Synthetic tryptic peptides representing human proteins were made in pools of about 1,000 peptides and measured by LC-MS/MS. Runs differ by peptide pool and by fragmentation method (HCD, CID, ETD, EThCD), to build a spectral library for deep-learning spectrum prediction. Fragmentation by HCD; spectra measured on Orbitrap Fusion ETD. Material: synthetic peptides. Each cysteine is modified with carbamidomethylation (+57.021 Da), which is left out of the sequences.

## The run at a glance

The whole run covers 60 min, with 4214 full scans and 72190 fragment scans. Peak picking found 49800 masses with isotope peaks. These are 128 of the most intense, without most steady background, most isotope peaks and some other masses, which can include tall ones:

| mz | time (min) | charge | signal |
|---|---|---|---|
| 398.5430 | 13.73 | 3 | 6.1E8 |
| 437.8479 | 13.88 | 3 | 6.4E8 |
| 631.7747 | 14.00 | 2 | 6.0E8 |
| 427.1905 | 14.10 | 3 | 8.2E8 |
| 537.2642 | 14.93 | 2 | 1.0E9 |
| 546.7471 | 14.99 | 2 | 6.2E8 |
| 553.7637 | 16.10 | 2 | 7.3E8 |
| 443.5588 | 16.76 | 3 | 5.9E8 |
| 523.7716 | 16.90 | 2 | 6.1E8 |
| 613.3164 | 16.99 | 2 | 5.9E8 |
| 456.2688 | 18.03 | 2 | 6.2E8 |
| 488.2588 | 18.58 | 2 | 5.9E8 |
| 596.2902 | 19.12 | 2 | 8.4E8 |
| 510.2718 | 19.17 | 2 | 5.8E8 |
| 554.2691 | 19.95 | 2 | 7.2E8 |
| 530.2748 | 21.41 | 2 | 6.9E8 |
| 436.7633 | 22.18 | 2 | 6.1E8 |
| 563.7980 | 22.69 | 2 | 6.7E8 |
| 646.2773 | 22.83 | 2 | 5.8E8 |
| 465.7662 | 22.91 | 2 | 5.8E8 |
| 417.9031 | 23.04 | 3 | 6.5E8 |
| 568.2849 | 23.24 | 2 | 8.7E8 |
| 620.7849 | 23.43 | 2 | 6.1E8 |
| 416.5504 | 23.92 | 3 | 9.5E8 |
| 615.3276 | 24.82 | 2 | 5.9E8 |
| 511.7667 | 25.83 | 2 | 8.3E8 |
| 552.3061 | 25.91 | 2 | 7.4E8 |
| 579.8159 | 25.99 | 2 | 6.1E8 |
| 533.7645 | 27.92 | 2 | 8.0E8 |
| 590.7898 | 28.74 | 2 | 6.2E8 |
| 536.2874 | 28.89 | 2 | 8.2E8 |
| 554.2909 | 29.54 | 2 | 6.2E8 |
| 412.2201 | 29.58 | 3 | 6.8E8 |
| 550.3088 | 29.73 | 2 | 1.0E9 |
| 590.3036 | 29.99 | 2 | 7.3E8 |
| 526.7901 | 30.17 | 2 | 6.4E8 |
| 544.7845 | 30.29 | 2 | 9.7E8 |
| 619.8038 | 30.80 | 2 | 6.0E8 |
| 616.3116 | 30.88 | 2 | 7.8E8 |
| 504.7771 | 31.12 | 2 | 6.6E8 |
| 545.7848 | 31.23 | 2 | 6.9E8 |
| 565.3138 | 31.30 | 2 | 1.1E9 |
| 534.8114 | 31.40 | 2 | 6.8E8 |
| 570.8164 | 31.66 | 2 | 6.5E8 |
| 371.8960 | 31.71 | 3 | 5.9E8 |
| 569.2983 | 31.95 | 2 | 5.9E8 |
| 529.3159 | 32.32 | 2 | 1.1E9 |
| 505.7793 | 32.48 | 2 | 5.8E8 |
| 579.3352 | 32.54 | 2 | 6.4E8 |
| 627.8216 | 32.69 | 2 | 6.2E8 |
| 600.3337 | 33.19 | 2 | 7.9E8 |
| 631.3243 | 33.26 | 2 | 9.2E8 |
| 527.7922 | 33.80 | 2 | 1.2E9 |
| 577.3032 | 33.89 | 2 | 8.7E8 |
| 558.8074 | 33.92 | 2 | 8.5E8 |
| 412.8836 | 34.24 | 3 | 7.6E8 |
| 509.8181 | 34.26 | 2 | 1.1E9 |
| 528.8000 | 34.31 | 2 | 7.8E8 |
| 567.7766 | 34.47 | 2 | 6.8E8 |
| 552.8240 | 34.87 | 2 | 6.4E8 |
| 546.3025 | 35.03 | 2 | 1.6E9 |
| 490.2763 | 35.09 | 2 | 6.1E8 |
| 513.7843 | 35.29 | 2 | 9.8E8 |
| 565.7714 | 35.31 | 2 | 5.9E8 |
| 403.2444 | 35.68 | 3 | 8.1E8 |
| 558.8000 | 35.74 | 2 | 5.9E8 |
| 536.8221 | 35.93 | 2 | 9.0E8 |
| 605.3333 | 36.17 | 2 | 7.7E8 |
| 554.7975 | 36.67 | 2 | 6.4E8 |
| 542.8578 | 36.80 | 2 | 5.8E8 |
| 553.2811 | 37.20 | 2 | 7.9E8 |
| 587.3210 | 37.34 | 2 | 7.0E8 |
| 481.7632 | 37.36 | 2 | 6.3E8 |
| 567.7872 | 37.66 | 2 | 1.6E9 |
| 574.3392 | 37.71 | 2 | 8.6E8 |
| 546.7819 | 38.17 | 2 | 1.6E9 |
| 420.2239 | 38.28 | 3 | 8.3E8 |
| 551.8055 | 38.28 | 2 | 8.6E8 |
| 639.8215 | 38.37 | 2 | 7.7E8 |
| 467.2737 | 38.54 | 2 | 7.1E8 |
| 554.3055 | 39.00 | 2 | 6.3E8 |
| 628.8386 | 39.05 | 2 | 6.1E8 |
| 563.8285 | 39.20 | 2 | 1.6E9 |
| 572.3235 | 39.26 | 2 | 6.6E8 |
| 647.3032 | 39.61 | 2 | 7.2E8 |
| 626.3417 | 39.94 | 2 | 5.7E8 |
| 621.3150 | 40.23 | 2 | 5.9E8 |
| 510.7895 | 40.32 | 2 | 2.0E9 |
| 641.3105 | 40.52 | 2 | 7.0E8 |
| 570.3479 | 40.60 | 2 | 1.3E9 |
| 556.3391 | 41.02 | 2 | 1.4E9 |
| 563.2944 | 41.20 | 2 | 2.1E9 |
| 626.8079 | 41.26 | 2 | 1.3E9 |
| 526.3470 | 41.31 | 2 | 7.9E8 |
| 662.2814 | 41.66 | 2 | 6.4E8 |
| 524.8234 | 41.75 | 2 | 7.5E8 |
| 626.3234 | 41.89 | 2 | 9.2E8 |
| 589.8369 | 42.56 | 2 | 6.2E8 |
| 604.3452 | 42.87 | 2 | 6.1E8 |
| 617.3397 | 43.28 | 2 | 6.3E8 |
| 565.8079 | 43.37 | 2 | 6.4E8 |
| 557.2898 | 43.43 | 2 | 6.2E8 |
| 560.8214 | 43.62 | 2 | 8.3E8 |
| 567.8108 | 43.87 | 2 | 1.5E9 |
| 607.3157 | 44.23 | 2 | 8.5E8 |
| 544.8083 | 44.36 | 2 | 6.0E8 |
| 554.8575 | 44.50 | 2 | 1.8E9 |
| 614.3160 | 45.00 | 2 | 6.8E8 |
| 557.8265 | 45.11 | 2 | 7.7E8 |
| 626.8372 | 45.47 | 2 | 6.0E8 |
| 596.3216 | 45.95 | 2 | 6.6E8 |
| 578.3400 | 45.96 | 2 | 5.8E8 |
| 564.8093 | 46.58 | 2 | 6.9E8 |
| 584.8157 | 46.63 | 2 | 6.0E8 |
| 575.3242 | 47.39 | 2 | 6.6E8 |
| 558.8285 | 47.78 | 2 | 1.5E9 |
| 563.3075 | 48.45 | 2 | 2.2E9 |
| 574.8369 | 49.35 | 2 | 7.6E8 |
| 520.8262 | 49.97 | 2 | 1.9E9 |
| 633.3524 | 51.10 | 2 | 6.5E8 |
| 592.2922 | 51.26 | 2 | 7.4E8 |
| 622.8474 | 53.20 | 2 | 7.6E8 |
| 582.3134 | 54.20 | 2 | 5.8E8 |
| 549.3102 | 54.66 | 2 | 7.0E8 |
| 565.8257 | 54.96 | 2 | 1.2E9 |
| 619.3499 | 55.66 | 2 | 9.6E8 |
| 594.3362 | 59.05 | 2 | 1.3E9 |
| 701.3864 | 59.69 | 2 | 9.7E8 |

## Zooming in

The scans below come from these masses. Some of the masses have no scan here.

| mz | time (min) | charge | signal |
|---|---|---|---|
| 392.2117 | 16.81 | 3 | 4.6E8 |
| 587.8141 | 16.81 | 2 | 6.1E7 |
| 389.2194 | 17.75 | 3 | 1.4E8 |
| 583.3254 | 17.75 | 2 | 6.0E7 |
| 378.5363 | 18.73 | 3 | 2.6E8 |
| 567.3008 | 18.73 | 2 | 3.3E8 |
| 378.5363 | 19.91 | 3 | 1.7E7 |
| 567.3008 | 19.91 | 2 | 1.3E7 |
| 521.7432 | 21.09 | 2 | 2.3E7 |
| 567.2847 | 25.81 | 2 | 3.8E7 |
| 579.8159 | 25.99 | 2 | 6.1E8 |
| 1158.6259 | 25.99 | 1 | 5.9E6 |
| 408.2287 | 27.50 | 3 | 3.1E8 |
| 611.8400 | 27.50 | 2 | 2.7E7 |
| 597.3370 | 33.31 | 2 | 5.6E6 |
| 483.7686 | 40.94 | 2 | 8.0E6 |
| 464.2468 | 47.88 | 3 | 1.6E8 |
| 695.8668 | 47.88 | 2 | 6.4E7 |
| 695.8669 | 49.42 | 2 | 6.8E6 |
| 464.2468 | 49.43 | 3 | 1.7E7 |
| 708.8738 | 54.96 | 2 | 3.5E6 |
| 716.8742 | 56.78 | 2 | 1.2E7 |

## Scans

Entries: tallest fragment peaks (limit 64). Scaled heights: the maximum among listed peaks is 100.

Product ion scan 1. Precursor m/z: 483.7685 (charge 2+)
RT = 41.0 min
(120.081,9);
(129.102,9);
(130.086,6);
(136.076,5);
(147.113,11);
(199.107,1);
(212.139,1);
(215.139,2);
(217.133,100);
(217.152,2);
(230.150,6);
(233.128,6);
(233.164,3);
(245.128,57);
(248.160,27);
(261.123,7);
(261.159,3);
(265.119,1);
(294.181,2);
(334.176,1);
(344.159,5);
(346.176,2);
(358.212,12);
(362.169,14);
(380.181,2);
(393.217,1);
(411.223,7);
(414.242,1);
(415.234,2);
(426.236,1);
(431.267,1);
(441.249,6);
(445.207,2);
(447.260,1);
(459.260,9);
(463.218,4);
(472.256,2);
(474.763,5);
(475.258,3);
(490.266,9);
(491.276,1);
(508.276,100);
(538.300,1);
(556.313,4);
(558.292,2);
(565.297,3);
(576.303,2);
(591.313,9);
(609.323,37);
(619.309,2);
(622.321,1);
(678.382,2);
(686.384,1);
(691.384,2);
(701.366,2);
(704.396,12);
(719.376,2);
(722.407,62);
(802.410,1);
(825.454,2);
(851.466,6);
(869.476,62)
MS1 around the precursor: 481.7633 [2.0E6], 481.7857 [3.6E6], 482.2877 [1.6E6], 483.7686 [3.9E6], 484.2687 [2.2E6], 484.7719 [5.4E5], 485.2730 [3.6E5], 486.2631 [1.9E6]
Proposed sequence: PFLTPYTK - near certain
Peak labels: 120.081: Imm-F, 129.102: y1-H2O, 130.086: y1-NH3, 136.076: Imm-Y, 147.113: y1, 199.107: internal-TP, 215.139: internal-LT, 217.133: a2, 230.150: y2-H2O, 233.128: internal-PY-CO, 233.164: internal-FL-CO, 245.128: b2, 248.160: y2, 261.123: internal-PY, 261.159: internal-FL, 265.119: internal-YT, 344.159: internal-TPY-H2O, 358.212: b3, 362.169: internal-TPY, 393.217: y3-H2O, 411.223: y3, 426.236: y7-H2O^2, 431.267: a4, 441.249: b4-H2O, 459.260: b4, 463.218: internal-TPYT, 474.763: precursor-H2O^2, 475.258: precursor-NH3^2, 490.266: y4-H2O, 491.276: y4-H2O+i, 508.276: y4, 538.300: b5-H2O, 556.313: b5, 591.313: y5-H2O, 609.323: y5, 691.384: a6, 701.366: b6-H2O, 704.396: y6-H2O, 719.376: b6, 722.407: y6, 802.410: b7-H2O, 851.466: y7-H2O, 869.476: y7

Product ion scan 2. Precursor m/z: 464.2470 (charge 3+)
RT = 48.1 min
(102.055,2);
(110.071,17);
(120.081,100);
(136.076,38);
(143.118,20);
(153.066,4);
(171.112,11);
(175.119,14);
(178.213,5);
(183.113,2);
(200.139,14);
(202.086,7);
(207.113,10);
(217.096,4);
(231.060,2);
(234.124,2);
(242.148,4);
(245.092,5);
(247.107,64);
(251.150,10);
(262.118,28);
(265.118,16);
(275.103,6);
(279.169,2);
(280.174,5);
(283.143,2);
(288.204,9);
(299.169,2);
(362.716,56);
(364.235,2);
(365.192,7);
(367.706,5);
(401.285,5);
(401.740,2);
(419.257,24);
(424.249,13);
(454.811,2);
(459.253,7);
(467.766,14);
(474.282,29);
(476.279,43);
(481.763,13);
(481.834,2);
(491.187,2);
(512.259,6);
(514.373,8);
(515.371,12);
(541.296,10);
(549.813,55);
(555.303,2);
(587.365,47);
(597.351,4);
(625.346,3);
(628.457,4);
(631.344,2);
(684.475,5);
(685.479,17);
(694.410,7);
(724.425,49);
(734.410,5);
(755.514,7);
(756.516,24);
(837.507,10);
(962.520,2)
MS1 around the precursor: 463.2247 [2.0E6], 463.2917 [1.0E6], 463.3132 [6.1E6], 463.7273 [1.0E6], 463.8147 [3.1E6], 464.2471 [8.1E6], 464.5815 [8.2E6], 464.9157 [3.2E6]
Proposed sequence: EYFNIHLWLR - near certain
Peak labels: 102.055: a1, 110.071: Imm-H, 120.081: Imm-F, 136.076: Imm-Y, 175.119: y1, 234.124: internal-FN-CO, 251.150: internal-IH, 262.118: internal-FN, 265.118: a2, 275.103: b2-H2O, 288.204: y2, 362.716: y5^2, 364.235: internal-IHL, 365.192: internal-NIH, 419.257: y6^2, 467.766: y7-NH3^2, 474.282: y3, 476.279: y7^2, 512.259: internal-FNIH, 541.296: y8-NH3^2, 549.813: y8^2, 587.365: y4, 631.344: y9^2, 724.425: y5, 837.507: y6

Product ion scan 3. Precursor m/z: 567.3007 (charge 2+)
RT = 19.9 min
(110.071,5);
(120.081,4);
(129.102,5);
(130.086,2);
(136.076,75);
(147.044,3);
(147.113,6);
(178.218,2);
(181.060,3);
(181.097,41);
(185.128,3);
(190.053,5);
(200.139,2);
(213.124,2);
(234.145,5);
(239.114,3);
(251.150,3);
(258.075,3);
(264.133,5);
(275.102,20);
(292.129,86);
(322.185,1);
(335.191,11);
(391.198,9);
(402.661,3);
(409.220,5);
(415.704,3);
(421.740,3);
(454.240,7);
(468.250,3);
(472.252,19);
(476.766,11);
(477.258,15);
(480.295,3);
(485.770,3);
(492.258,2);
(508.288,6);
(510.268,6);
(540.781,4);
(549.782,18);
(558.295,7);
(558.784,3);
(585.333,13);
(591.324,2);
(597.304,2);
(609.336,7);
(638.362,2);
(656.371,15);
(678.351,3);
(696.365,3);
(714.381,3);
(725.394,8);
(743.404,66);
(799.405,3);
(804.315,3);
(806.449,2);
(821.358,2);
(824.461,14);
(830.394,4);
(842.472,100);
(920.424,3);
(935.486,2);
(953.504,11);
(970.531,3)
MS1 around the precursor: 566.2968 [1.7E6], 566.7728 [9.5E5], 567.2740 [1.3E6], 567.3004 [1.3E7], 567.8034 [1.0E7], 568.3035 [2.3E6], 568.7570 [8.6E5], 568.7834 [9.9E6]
Proposed sequence: YQVSALHTSK - near certain
Peak labels: 110.071: Imm-H, 129.102: y1-H2O, 130.086: y1-NH3, 136.076: Imm-Y, 147.113: y1, 185.128: internal-AL, 234.145: y2, 239.114: internal-HT, 251.150: internal-LH, 264.133: a2, 275.102: b2-NH3, 292.129: b2, 322.185: internal-ALH, 335.191: y3, 391.198: b3, 409.220: internal-SALH, 421.740: y8^2, 454.240: y4-H2O, 472.252: y4, 476.766: y9-H2O^2, 477.258: y9-NH3^2, 485.770: y9^2, 558.295: precursor-H2O^2, 558.784: precursor-NH3^2, 585.333: y5, 638.362: y6-H2O, 656.371: y6, 725.394: y7-H2O, 743.404: y7, 799.405: b7, 824.461: y8-H2O, 842.472: y8, 953.504: y9-NH3, 970.531: y9

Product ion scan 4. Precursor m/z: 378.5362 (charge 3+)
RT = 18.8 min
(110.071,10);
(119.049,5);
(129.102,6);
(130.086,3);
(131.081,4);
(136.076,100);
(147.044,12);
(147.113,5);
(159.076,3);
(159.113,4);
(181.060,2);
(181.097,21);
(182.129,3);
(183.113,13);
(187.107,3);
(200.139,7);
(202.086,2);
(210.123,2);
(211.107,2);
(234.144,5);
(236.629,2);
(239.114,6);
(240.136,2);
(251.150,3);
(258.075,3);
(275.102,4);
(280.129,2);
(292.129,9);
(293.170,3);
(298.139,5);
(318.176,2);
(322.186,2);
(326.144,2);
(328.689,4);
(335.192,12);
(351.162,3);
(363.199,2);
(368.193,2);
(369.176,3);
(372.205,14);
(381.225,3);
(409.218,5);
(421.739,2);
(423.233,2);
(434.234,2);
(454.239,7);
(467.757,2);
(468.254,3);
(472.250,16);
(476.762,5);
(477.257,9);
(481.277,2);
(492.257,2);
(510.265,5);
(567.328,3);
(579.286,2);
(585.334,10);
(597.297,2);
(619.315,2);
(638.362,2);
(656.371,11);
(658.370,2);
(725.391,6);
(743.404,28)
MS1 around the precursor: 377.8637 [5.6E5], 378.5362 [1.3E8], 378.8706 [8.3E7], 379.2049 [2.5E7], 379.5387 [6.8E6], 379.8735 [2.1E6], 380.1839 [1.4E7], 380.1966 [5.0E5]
The same neutral mass as scan 3, at another charge. Recurring here: that scan's y1, y2, y3, y4, y5, y6, y7 and y8^2.
Proposed sequence: YQVSALHTSK - near certain
Peak labels: 110.071: Imm-H, 129.102: y1-H2O, 130.086: y1-NH3, 131.081: internal-SA-CO, 136.076: Imm-Y, 147.113: y1, 159.076: internal-SA, 159.113: internal-VS-CO, 187.107: internal-VS, 234.144: y2, 236.629: y4^2, 239.114: internal-HT, 251.150: internal-LH, 275.102: b2-NH3, 292.129: b2, 293.170: y5^2, 322.186: internal-ALH, 326.144: internal-HTS, 328.689: y6^2, 335.192: y3, 363.199: a3, 372.205: y7^2, 409.218: internal-SALH, 421.739: y8^2, 423.233: internal-ALHT, 454.239: y4-H2O, 472.250: y4, 476.762: y9-H2O^2, 477.257: y9-NH3^2, 567.328: y5-H2O, 585.334: y5, 638.362: y6-H2O, 656.371: y6, 725.391: y7-H2O, 743.404: y7

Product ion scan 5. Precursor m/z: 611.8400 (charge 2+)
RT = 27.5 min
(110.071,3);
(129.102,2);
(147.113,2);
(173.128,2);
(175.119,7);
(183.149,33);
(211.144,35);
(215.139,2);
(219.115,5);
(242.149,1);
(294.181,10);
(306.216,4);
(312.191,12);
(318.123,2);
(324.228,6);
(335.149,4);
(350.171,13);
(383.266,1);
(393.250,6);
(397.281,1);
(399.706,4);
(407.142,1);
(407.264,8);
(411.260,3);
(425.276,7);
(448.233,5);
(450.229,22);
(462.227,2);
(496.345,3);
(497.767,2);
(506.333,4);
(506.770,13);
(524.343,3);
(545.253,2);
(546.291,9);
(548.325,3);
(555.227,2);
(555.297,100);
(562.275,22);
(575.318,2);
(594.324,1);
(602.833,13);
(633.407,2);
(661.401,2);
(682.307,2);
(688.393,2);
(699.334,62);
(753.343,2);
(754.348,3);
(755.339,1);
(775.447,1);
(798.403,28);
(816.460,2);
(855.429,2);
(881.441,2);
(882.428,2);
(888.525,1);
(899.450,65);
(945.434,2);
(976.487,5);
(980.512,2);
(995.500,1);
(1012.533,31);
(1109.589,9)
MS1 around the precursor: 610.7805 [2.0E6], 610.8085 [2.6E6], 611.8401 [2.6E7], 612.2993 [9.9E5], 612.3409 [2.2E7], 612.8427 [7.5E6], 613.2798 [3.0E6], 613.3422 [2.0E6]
Proposed sequence: LPITVHNICR - near certain
Peak labels: 110.071: Imm-H, 175.119: y1, 183.149: a2, 211.144: b2, 215.139: internal-IT, 294.181: internal-PIT-H2O, 306.216: b3-H2O, 312.191: internal-PIT, 318.123: y2-NH3, 324.228: b3, 335.149: y2, 350.171: y5^2, 397.281: a4, 399.706: y6^2, 407.264: b4-H2O, 411.260: internal-PITV, 425.276: b4, 448.233: y3, 450.229: y7^2, 496.345: a5, 497.767: y8-H2O^2, 506.333: b5-H2O, 506.770: y8^2, 524.343: b5, 545.253: y4-NH3, 546.291: y9-H2O^2, 548.325: internal-PITVH, 555.297: y9^2, 562.275: y4, 602.833: precursor-H2O^2, 633.407: a6, 661.401: b6, 682.307: y5-NH3, 699.334: y5, 775.447: b7, 798.403: y6, 881.441: y7-H2O, 882.428: y7-NH3, 888.525: b8, 899.450: y7, 995.500: y8-NH3, 1012.533: y8, 1109.589: y9

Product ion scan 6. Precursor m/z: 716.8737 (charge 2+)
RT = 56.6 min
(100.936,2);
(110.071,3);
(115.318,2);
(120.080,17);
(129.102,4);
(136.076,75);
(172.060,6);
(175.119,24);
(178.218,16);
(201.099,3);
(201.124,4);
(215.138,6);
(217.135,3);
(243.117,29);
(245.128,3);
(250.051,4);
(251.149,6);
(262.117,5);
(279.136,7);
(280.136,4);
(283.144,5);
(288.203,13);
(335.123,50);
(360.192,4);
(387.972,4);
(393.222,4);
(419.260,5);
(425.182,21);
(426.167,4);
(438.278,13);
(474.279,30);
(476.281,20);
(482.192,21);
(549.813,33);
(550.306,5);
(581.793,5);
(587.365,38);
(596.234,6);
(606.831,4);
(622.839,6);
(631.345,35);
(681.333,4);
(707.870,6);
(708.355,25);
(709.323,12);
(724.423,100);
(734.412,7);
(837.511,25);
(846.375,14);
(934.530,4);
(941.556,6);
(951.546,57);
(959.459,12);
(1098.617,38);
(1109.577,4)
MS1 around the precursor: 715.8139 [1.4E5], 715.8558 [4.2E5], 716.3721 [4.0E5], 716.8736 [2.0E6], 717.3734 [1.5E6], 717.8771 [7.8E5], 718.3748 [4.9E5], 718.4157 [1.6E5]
Compared with scan 2, the neutral mass is about 42.01 Da heavier. Recurring here: that scan's y3, y4, y5, y6, y6^2, y7^2, y8^2 and y9^2.
Proposed sequence: [Acetyl]-EYFNIHLWLR - very likely
Peak labels: 110.071: Imm-H, 120.080: Imm-F, 136.076: Imm-Y, 172.060: b1, 175.119: y1, 251.149: internal-IH, 262.117: internal-FN, 288.203: y2, 335.123: b2, 419.260: y6^2, 425.182: internal-YFN, 474.279: y3, 476.281: y7^2, 482.192: b3, 549.813: y8^2, 550.306: internal-IHLW, 587.365: y4, 596.234: b4, 622.839: y9-NH3^2, 631.345: y9^2, 681.333: a5, 707.870: precursor-H2O^2, 708.355: precursor-NH3^2, 709.323: b5, 724.423: y5, 837.511: y6, 846.375: b6, 934.530: y7-NH3, 951.546: y7, 959.459: b7, 1098.617: y8

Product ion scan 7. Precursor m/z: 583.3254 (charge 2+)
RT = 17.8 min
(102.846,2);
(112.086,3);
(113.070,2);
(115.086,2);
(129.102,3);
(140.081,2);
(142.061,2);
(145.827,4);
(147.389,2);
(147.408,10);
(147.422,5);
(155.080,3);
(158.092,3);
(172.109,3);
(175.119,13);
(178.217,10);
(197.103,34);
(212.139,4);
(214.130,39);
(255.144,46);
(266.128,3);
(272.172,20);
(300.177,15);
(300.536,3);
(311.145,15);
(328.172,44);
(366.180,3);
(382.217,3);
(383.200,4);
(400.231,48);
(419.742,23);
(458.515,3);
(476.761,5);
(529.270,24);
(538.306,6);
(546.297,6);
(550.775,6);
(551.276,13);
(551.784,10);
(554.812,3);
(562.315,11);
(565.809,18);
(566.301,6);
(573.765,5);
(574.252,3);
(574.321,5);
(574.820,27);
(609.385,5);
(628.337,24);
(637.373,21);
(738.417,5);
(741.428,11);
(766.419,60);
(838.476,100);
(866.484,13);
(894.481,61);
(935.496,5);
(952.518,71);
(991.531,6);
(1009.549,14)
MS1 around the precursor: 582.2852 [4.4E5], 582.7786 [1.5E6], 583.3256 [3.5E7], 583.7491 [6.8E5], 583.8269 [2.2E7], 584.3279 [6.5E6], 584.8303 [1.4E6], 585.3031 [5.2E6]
Proposed sequence: GRNPLVEQPR - near certain
Peak labels: 112.086: Imm-R-NH3, 158.092: y1-NH3, 175.119: y1, 197.103: b2-NH3, 214.130: b2, 255.144: y2-NH3, 272.172: y2, 300.177: a3, 311.145: b3-NH3, 328.172: b3, 382.217: y3-H2O, 383.200: y3-NH3, 400.231: y3, 419.742: y7^2, 476.761: y8^2, 529.270: y4, 538.306: b5, 546.297: y9-NH3^2, 554.812: y9^2, 574.321: precursor-H2O^2, 574.820: precursor-NH3^2, 609.385: a6, 628.337: y5, 637.373: b6, 738.417: a7, 741.428: y6, 766.419: b7, 838.476: y7, 866.484: a8, 894.481: b8, 935.496: y8-NH3, 952.518: y8, 991.531: b9

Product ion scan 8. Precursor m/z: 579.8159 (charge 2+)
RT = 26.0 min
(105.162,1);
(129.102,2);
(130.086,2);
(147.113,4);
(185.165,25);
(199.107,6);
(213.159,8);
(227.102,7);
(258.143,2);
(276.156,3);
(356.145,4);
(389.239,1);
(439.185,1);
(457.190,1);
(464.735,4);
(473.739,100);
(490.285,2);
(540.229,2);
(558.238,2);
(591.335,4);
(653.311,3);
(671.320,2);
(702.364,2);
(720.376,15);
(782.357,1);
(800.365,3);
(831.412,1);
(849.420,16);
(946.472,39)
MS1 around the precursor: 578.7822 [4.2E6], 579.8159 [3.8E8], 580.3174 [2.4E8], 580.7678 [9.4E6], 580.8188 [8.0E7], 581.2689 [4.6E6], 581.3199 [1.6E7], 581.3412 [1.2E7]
Proposed sequence: LVPEETTLEK - near certain
Peak labels: 129.102: y1-H2O, 130.086: y1-NH3, 147.113: y1, 185.165: a2, 199.107: internal-PE-CO, 213.159: b2, 227.102: internal-PE, 258.143: y2-H2O, 276.156: y2, 356.145: internal-PEE, 389.239: y3, 457.190: internal-PEET, 464.735: y8-H2O^2, 473.739: y8^2, 490.285: y4, 558.238: internal-PEETT, 591.335: y5, 671.320: internal-PEETTL, 702.364: y6-H2O, 720.376: y6, 831.412: y7-H2O, 849.420: y7, 946.472: y8

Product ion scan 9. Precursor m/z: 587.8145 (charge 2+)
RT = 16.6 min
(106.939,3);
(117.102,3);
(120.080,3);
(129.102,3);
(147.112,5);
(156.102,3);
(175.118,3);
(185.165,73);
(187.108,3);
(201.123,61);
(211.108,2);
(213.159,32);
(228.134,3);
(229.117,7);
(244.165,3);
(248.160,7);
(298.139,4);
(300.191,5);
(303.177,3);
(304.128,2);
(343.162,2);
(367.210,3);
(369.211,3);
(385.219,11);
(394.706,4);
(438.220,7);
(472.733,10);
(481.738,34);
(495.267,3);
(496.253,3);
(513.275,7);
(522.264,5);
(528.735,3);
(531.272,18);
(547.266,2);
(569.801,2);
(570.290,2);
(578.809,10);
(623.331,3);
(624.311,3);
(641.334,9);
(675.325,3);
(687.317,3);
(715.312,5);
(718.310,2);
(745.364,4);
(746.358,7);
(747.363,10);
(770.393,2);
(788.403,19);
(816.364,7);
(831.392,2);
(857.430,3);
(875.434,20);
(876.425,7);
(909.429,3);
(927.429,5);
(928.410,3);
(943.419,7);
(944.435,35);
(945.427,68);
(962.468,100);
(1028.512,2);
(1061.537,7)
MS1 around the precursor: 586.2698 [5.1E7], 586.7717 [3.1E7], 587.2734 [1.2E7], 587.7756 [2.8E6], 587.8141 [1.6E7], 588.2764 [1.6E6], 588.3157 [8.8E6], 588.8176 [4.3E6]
Proposed sequence: LVSSFQQHTK - near certain
Peak labels: 120.080: Imm-F, 129.102: y1-H2O, 147.112: y1, 185.165: a2, 187.108: internal-VS, 213.159: b2, 248.160: y2, 300.191: b3, 367.210: y3-H2O, 369.211: b4-H2O, 385.219: y3, 394.706: y6^2, 438.220: y7^2, 472.733: y8-H2O^2, 481.738: y8^2, 495.267: y4-H2O, 496.253: y4-NH3, 513.275: y4, 522.264: y9-H2O^2, 531.272: y9^2, 578.809: precursor-H2O^2, 623.331: y5-H2O, 624.311: y5-NH3, 641.334: y5, 770.393: y6-H2O, 788.403: y6, 857.430: y7-H2O, 875.434: y7, 876.425: y7+i, 962.468: y8, 1028.512: b9, 1061.537: y9

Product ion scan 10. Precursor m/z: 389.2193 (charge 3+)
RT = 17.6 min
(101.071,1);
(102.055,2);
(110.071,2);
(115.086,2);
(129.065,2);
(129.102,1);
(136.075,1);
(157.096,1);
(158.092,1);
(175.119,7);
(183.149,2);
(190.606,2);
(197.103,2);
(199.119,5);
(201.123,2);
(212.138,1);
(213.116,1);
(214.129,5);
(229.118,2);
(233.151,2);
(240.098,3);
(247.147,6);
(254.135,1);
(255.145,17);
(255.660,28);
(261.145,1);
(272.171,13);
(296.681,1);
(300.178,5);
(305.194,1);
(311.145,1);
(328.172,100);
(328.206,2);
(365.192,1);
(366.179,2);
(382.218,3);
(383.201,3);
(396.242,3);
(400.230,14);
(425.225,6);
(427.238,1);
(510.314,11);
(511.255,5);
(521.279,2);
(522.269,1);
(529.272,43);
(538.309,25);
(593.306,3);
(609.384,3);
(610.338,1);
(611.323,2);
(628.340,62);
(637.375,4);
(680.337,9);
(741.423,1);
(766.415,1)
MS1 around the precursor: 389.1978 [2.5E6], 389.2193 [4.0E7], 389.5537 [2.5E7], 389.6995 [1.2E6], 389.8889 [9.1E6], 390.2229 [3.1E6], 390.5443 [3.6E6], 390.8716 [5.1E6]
The same neutral mass as scan 7, at another charge and at about the same time. The peaks in common include scan 7's b6, b7, y1, y2, y3, y4, y5 and y6.
Proposed sequence: GRNPLVEQPR - near certain
Peak labels: 101.071: Imm-Q, 102.055: Imm-E, 158.092: y1-NH3, 175.119: y1, 197.103: b2-NH3, 201.123: internal-VE-CO, 213.116: b4^2, 214.129: b2, 229.118: internal-VE, 255.145: y2-NH3, 261.145: b5-NH3^2, 272.171: y2, 300.178: a3, 311.145: b3-NH3, 328.172: b3, 382.218: y3-H2O, 400.230: y3, 425.225: b4, 510.314: a5, 511.255: y4-H2O, 521.279: b5-NH3, 529.272: y4, 538.309: b5, 609.384: a6, 628.340: y5, 637.375: b6, 741.423: y6, 766.415: b7

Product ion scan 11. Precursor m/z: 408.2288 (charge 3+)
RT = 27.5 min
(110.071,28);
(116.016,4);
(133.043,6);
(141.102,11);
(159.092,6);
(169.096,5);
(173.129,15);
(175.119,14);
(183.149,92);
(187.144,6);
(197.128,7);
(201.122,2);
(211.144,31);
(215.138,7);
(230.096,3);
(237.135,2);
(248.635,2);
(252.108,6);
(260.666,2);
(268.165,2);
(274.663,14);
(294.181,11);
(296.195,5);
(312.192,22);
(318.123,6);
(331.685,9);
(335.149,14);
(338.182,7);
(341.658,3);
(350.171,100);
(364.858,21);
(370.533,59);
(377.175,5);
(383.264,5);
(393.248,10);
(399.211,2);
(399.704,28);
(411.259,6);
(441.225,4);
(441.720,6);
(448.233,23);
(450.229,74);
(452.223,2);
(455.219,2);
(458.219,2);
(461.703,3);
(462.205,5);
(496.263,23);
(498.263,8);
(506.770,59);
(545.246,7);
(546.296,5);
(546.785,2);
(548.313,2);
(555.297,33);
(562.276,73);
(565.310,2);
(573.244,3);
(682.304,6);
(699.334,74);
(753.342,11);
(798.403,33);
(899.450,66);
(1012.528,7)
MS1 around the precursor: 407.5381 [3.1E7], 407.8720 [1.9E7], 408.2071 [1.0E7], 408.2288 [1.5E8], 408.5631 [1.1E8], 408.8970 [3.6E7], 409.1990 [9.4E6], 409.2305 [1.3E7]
The same neutral mass as scan 5, at another charge and at about the same time. The peaks in common include that scan's y5^2, y6, y6^2, y7, y7^2, y8, y8^2 and y9^2.
Proposed sequence: LPITVHNICR - near certain
Peak labels: 110.071: Imm-H, 133.043: Imm-C(cam), 173.129: internal-TV-CO, 175.119: y1, 183.149: a2, 187.144: internal-IT-CO, 197.128: internal-IT-H2O, 201.122: internal-TV, 211.144: b2, 215.138: internal-IT, 237.135: internal-VH, 252.108: internal-HN, 294.181: internal-PIT-H2O, 312.192: internal-PIT, 318.123: y2-NH3, 335.149: y2, 338.182: y8^3, 341.658: y5-NH3^2, 350.171: y5^2, 370.533: y9^3, 399.704: y6^2, 411.259: internal-PITV, 441.225: y7-H2O^2, 441.720: y7-NH3^2, 448.233: y3, 450.229: y7^2, 452.223: internal-TVHN, 506.770: y8^2, 545.246: y4-NH3, 546.296: y9-H2O^2, 546.785: y9-NH3^2, 548.313: internal-PITVH, 555.297: y9^2, 562.276: y4, 682.304: y5-NH3, 699.334: y5, 798.403: y6, 899.450: y7, 1012.528: y8

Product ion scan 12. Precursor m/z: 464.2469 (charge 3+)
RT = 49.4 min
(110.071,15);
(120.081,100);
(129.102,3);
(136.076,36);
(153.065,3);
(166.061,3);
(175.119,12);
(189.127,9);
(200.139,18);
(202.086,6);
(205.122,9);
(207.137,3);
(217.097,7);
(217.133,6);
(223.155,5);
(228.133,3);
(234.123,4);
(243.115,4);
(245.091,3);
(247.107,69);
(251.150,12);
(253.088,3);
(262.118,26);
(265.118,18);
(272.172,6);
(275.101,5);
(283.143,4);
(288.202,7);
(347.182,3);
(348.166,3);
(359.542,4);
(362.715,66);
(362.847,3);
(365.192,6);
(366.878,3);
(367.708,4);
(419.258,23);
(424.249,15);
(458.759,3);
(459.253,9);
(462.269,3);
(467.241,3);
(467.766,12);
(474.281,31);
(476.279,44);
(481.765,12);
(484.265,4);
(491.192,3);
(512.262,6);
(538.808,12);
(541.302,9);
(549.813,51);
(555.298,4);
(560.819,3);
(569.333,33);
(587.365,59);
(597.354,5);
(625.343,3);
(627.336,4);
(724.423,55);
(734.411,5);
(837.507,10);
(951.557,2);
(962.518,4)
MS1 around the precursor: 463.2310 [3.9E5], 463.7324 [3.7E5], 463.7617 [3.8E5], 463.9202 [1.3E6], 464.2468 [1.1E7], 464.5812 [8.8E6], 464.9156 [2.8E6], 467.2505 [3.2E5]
Same precursor as scan 2. Shared peaks include scan 2's y3, y4, y5, y5^2, y6, y6^2, y7^2 and y8^2.
Proposed sequence: EYFNIHLWLR - near certain
Peak labels: 110.071: Imm-H, 120.081: Imm-F, 136.076: Imm-Y, 175.119: y1, 200.139: internal-NI-CO, 223.155: internal-IH-CO, 228.133: internal-NI, 234.123: internal-FN-CO, 251.150: internal-IH, 262.118: internal-FN, 265.118: a2, 275.101: b2-H2O, 288.202: y2, 362.715: y5^2, 365.192: internal-NIH, 366.878: y8^3, 419.258: y6^2, 467.766: y7-NH3^2, 474.281: y3, 476.279: y7^2, 512.262: internal-FNIH, 541.302: y8-NH3^2, 549.813: y8^2, 587.365: y4, 724.423: y5, 837.507: y6, 951.557: y7

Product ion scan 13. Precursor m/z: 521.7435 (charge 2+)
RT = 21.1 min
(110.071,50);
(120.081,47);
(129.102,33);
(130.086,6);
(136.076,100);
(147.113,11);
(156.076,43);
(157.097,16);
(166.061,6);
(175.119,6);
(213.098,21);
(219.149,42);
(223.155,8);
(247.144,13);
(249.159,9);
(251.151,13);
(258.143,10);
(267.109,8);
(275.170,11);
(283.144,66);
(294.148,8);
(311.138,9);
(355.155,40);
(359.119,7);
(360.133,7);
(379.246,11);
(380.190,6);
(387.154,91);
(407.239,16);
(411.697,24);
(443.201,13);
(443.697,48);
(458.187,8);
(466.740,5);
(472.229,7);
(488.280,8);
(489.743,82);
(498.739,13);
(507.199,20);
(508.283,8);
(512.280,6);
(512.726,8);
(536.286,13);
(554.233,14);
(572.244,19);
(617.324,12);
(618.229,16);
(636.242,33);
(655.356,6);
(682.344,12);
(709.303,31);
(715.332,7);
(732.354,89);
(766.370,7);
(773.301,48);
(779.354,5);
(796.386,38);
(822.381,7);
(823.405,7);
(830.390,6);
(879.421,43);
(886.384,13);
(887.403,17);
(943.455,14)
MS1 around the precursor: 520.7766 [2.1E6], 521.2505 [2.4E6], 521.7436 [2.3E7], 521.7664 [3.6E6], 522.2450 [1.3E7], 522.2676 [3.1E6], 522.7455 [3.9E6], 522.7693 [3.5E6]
Proposed sequence: GVIHEFM[Oxidation]GH - near certain
Peak labels: 110.071: Imm-H, 120.081: Imm-F, 129.102: a2, 156.076: y1, 157.097: b2, 213.098: y2, 355.155: y6-CH4SO^2, 360.133: y3, 379.246: a4, 380.190: internal-IHE, 387.154: y6^2, 407.239: b4, 411.697: y7-CH4SO^2, 443.201: y4-CH4SO, 443.697: y7^2, 489.743: precursor-CH4SO^2, 507.199: y4, 508.283: a5, 536.286: b5, 572.244: y5-CH4SO, 618.229: y5-H2O, 636.242: y5, 709.303: y6-CH4SO, 773.301: y6, 822.381: y7-CH4SO, 823.405: b8-CH4SO, 830.390: b7, 886.384: y7, 887.403: b8

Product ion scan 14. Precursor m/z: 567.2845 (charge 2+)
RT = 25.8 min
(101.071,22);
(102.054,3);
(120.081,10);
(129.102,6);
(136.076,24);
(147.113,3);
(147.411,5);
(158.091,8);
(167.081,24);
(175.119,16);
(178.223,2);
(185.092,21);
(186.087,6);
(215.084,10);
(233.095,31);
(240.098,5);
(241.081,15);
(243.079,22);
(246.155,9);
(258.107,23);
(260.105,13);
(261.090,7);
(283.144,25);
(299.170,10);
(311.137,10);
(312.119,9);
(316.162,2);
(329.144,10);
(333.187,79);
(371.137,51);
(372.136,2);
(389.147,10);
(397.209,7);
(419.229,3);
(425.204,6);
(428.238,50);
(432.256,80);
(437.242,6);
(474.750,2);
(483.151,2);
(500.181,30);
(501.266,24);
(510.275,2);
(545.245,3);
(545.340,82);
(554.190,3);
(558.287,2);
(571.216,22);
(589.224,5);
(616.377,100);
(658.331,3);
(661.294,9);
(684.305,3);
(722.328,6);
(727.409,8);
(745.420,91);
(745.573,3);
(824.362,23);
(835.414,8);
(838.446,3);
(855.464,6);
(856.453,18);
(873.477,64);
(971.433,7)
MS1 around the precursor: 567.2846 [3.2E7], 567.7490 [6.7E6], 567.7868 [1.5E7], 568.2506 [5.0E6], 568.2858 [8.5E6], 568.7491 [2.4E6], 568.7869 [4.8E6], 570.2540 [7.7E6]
Proposed sequence: EMQEALVSAR - near certain
Peak labels: 101.071: Imm-Q, 102.054: a1, 158.091: y1-NH3, 175.119: y1, 233.095: a2, 240.098: internal-QE-H2O, 243.079: b2-H2O, 246.155: y2, 258.107: internal-QE, 260.105: internal-MQ, 261.090: b2, 311.137: internal-QEA-H2O, 316.162: y3-NH3, 329.144: internal-QEA, 333.187: y3, 371.137: b3-H2O, 372.136: b3-H2O+i, 389.147: b3, 428.238: y8-H2O^2, 432.256: y4, 437.242: y8^2, 500.181: b4-H2O, 545.340: y5, 571.216: b5-H2O, 589.224: b5, 616.377: y6, 684.305: b6-H2O, 727.409: y7-H2O, 745.420: y7, 855.464: y8-H2O, 856.453: y8-NH3, 873.477: y8

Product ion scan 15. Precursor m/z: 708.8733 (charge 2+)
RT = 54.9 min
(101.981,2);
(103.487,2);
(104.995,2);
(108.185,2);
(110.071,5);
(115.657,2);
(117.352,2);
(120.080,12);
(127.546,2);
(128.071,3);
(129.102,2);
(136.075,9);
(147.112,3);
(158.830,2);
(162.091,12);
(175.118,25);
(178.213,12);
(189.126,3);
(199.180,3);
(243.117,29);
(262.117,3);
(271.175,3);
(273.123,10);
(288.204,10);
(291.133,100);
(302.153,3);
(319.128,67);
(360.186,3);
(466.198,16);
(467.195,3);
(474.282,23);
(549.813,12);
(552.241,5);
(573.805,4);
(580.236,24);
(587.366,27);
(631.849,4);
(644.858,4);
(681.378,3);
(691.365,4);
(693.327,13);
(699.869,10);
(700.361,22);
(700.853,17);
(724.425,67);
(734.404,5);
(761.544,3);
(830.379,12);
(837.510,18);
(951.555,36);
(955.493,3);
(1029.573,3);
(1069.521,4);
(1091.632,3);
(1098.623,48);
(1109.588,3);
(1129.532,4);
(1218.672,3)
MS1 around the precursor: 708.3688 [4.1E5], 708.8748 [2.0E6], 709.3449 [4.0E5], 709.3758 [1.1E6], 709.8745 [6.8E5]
Relative to scan 2, this peptide measures about 26.01 Da heavier. Shared peaks include that scan's y1, y2, y3, y4, y5, y6 and y8^2.
Proposed sequence: [Delta:H(2)C(2)]-EYFNIHLWLR - very likely
Peak labels: 110.071: Imm-H, 120.080: Imm-F, 128.071: a1, 136.075: Imm-Y, 175.118: y1, 262.117: internal-FN, 271.175: y2-NH3, 288.204: y2, 291.133: a2, 319.128: b2, 466.198: b3, 467.195: b3+i, 474.282: y3, 549.813: y8^2, 552.241: a4, 580.236: b4, 587.366: y4, 693.327: b5, 699.869: precursor-H2O^2, 700.361: precursor-NH3^2, 700.853: precursor-NH3^2+i, 724.425: y5, 830.379: b6, 837.510: y6, 951.555: y7, 1098.623: y8, 1129.532: b8

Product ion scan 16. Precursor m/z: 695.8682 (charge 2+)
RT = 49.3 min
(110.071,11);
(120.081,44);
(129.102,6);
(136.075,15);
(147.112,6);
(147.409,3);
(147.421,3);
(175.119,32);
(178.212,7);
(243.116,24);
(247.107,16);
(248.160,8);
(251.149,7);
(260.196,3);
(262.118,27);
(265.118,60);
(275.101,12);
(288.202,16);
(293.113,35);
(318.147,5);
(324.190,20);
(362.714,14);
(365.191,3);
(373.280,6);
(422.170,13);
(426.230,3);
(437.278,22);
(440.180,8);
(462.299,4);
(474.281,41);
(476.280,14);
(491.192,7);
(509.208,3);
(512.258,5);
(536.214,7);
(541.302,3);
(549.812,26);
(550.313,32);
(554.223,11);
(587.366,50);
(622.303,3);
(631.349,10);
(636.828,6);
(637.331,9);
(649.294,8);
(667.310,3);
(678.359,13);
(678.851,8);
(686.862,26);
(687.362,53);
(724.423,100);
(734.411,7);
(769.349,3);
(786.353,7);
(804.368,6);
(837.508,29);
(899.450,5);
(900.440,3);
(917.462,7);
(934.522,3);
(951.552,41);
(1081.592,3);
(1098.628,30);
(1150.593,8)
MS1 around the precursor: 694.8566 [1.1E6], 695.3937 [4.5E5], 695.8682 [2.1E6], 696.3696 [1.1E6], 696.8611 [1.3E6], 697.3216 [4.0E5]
Same neutral mass as scan 2, at another charge. Recurring here: scan 2's y3, y4, y5, y5^2, y6, y7^2, y8^2 and y9^2.
Proposed sequence: EYFNIHLWLR - near certain
Peak labels: 110.071: Imm-H, 120.081: Imm-F, 136.075: Imm-Y, 175.119: y1, 251.149: internal-IH, 262.118: internal-FN, 265.118: a2, 275.101: b2-H2O, 288.202: y2, 293.113: b2, 362.714: y5^2, 365.191: internal-NIH, 422.170: b3-H2O, 440.180: b3, 474.281: y3, 476.280: y7^2, 512.258: internal-FNIH, 536.214: b4-H2O, 541.302: y8-NH3^2, 549.812: y8^2, 550.313: internal-IHLW, 554.223: b4, 587.366: y4, 631.349: y9^2, 649.294: b5-H2O, 667.310: b5, 686.862: precursor-H2O^2, 724.423: y5, 786.353: b6-H2O, 804.368: b6, 837.508: y6, 899.450: b7-H2O, 900.440: b7-H2O+i, 934.522: y7-NH3, 951.552: y7, 1081.592: y8-NH3, 1098.628: y8

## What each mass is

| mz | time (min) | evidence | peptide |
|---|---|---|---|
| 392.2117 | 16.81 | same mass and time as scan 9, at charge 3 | LVSSFQQHTK |
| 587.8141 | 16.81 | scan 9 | LVSSFQQHTK |
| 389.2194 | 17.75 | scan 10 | GRNPLVEQPR |
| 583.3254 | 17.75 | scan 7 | GRNPLVEQPR |
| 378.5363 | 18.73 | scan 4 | YQVSALHTSK |
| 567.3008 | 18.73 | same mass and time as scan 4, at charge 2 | YQVSALHTSK |
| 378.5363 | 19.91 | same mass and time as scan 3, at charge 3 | YQVSALHTSK |
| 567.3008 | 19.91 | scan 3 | YQVSALHTSK |
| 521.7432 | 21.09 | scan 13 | GVIHEFM[Oxidation]GH |
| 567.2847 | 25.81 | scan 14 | EMQEALVSAR |
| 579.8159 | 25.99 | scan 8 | LVPEETTLEK |
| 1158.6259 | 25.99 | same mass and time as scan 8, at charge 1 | LVPEETTLEK |
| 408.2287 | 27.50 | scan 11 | LPITVHNICR |
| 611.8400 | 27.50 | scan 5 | LPITVHNICR |
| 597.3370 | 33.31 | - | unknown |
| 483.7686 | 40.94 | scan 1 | PFLTPYTK |
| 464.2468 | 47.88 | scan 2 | EYFNIHLWLR |
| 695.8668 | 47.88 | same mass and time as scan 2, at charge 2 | EYFNIHLWLR |
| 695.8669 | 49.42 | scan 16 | EYFNIHLWLR |
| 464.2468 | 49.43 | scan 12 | EYFNIHLWLR |
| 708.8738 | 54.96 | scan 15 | [Delta:H(2)C(2)]-EYFNIHLWLR |
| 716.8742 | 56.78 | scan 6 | [Acetyl]-EYFNIHLWLR |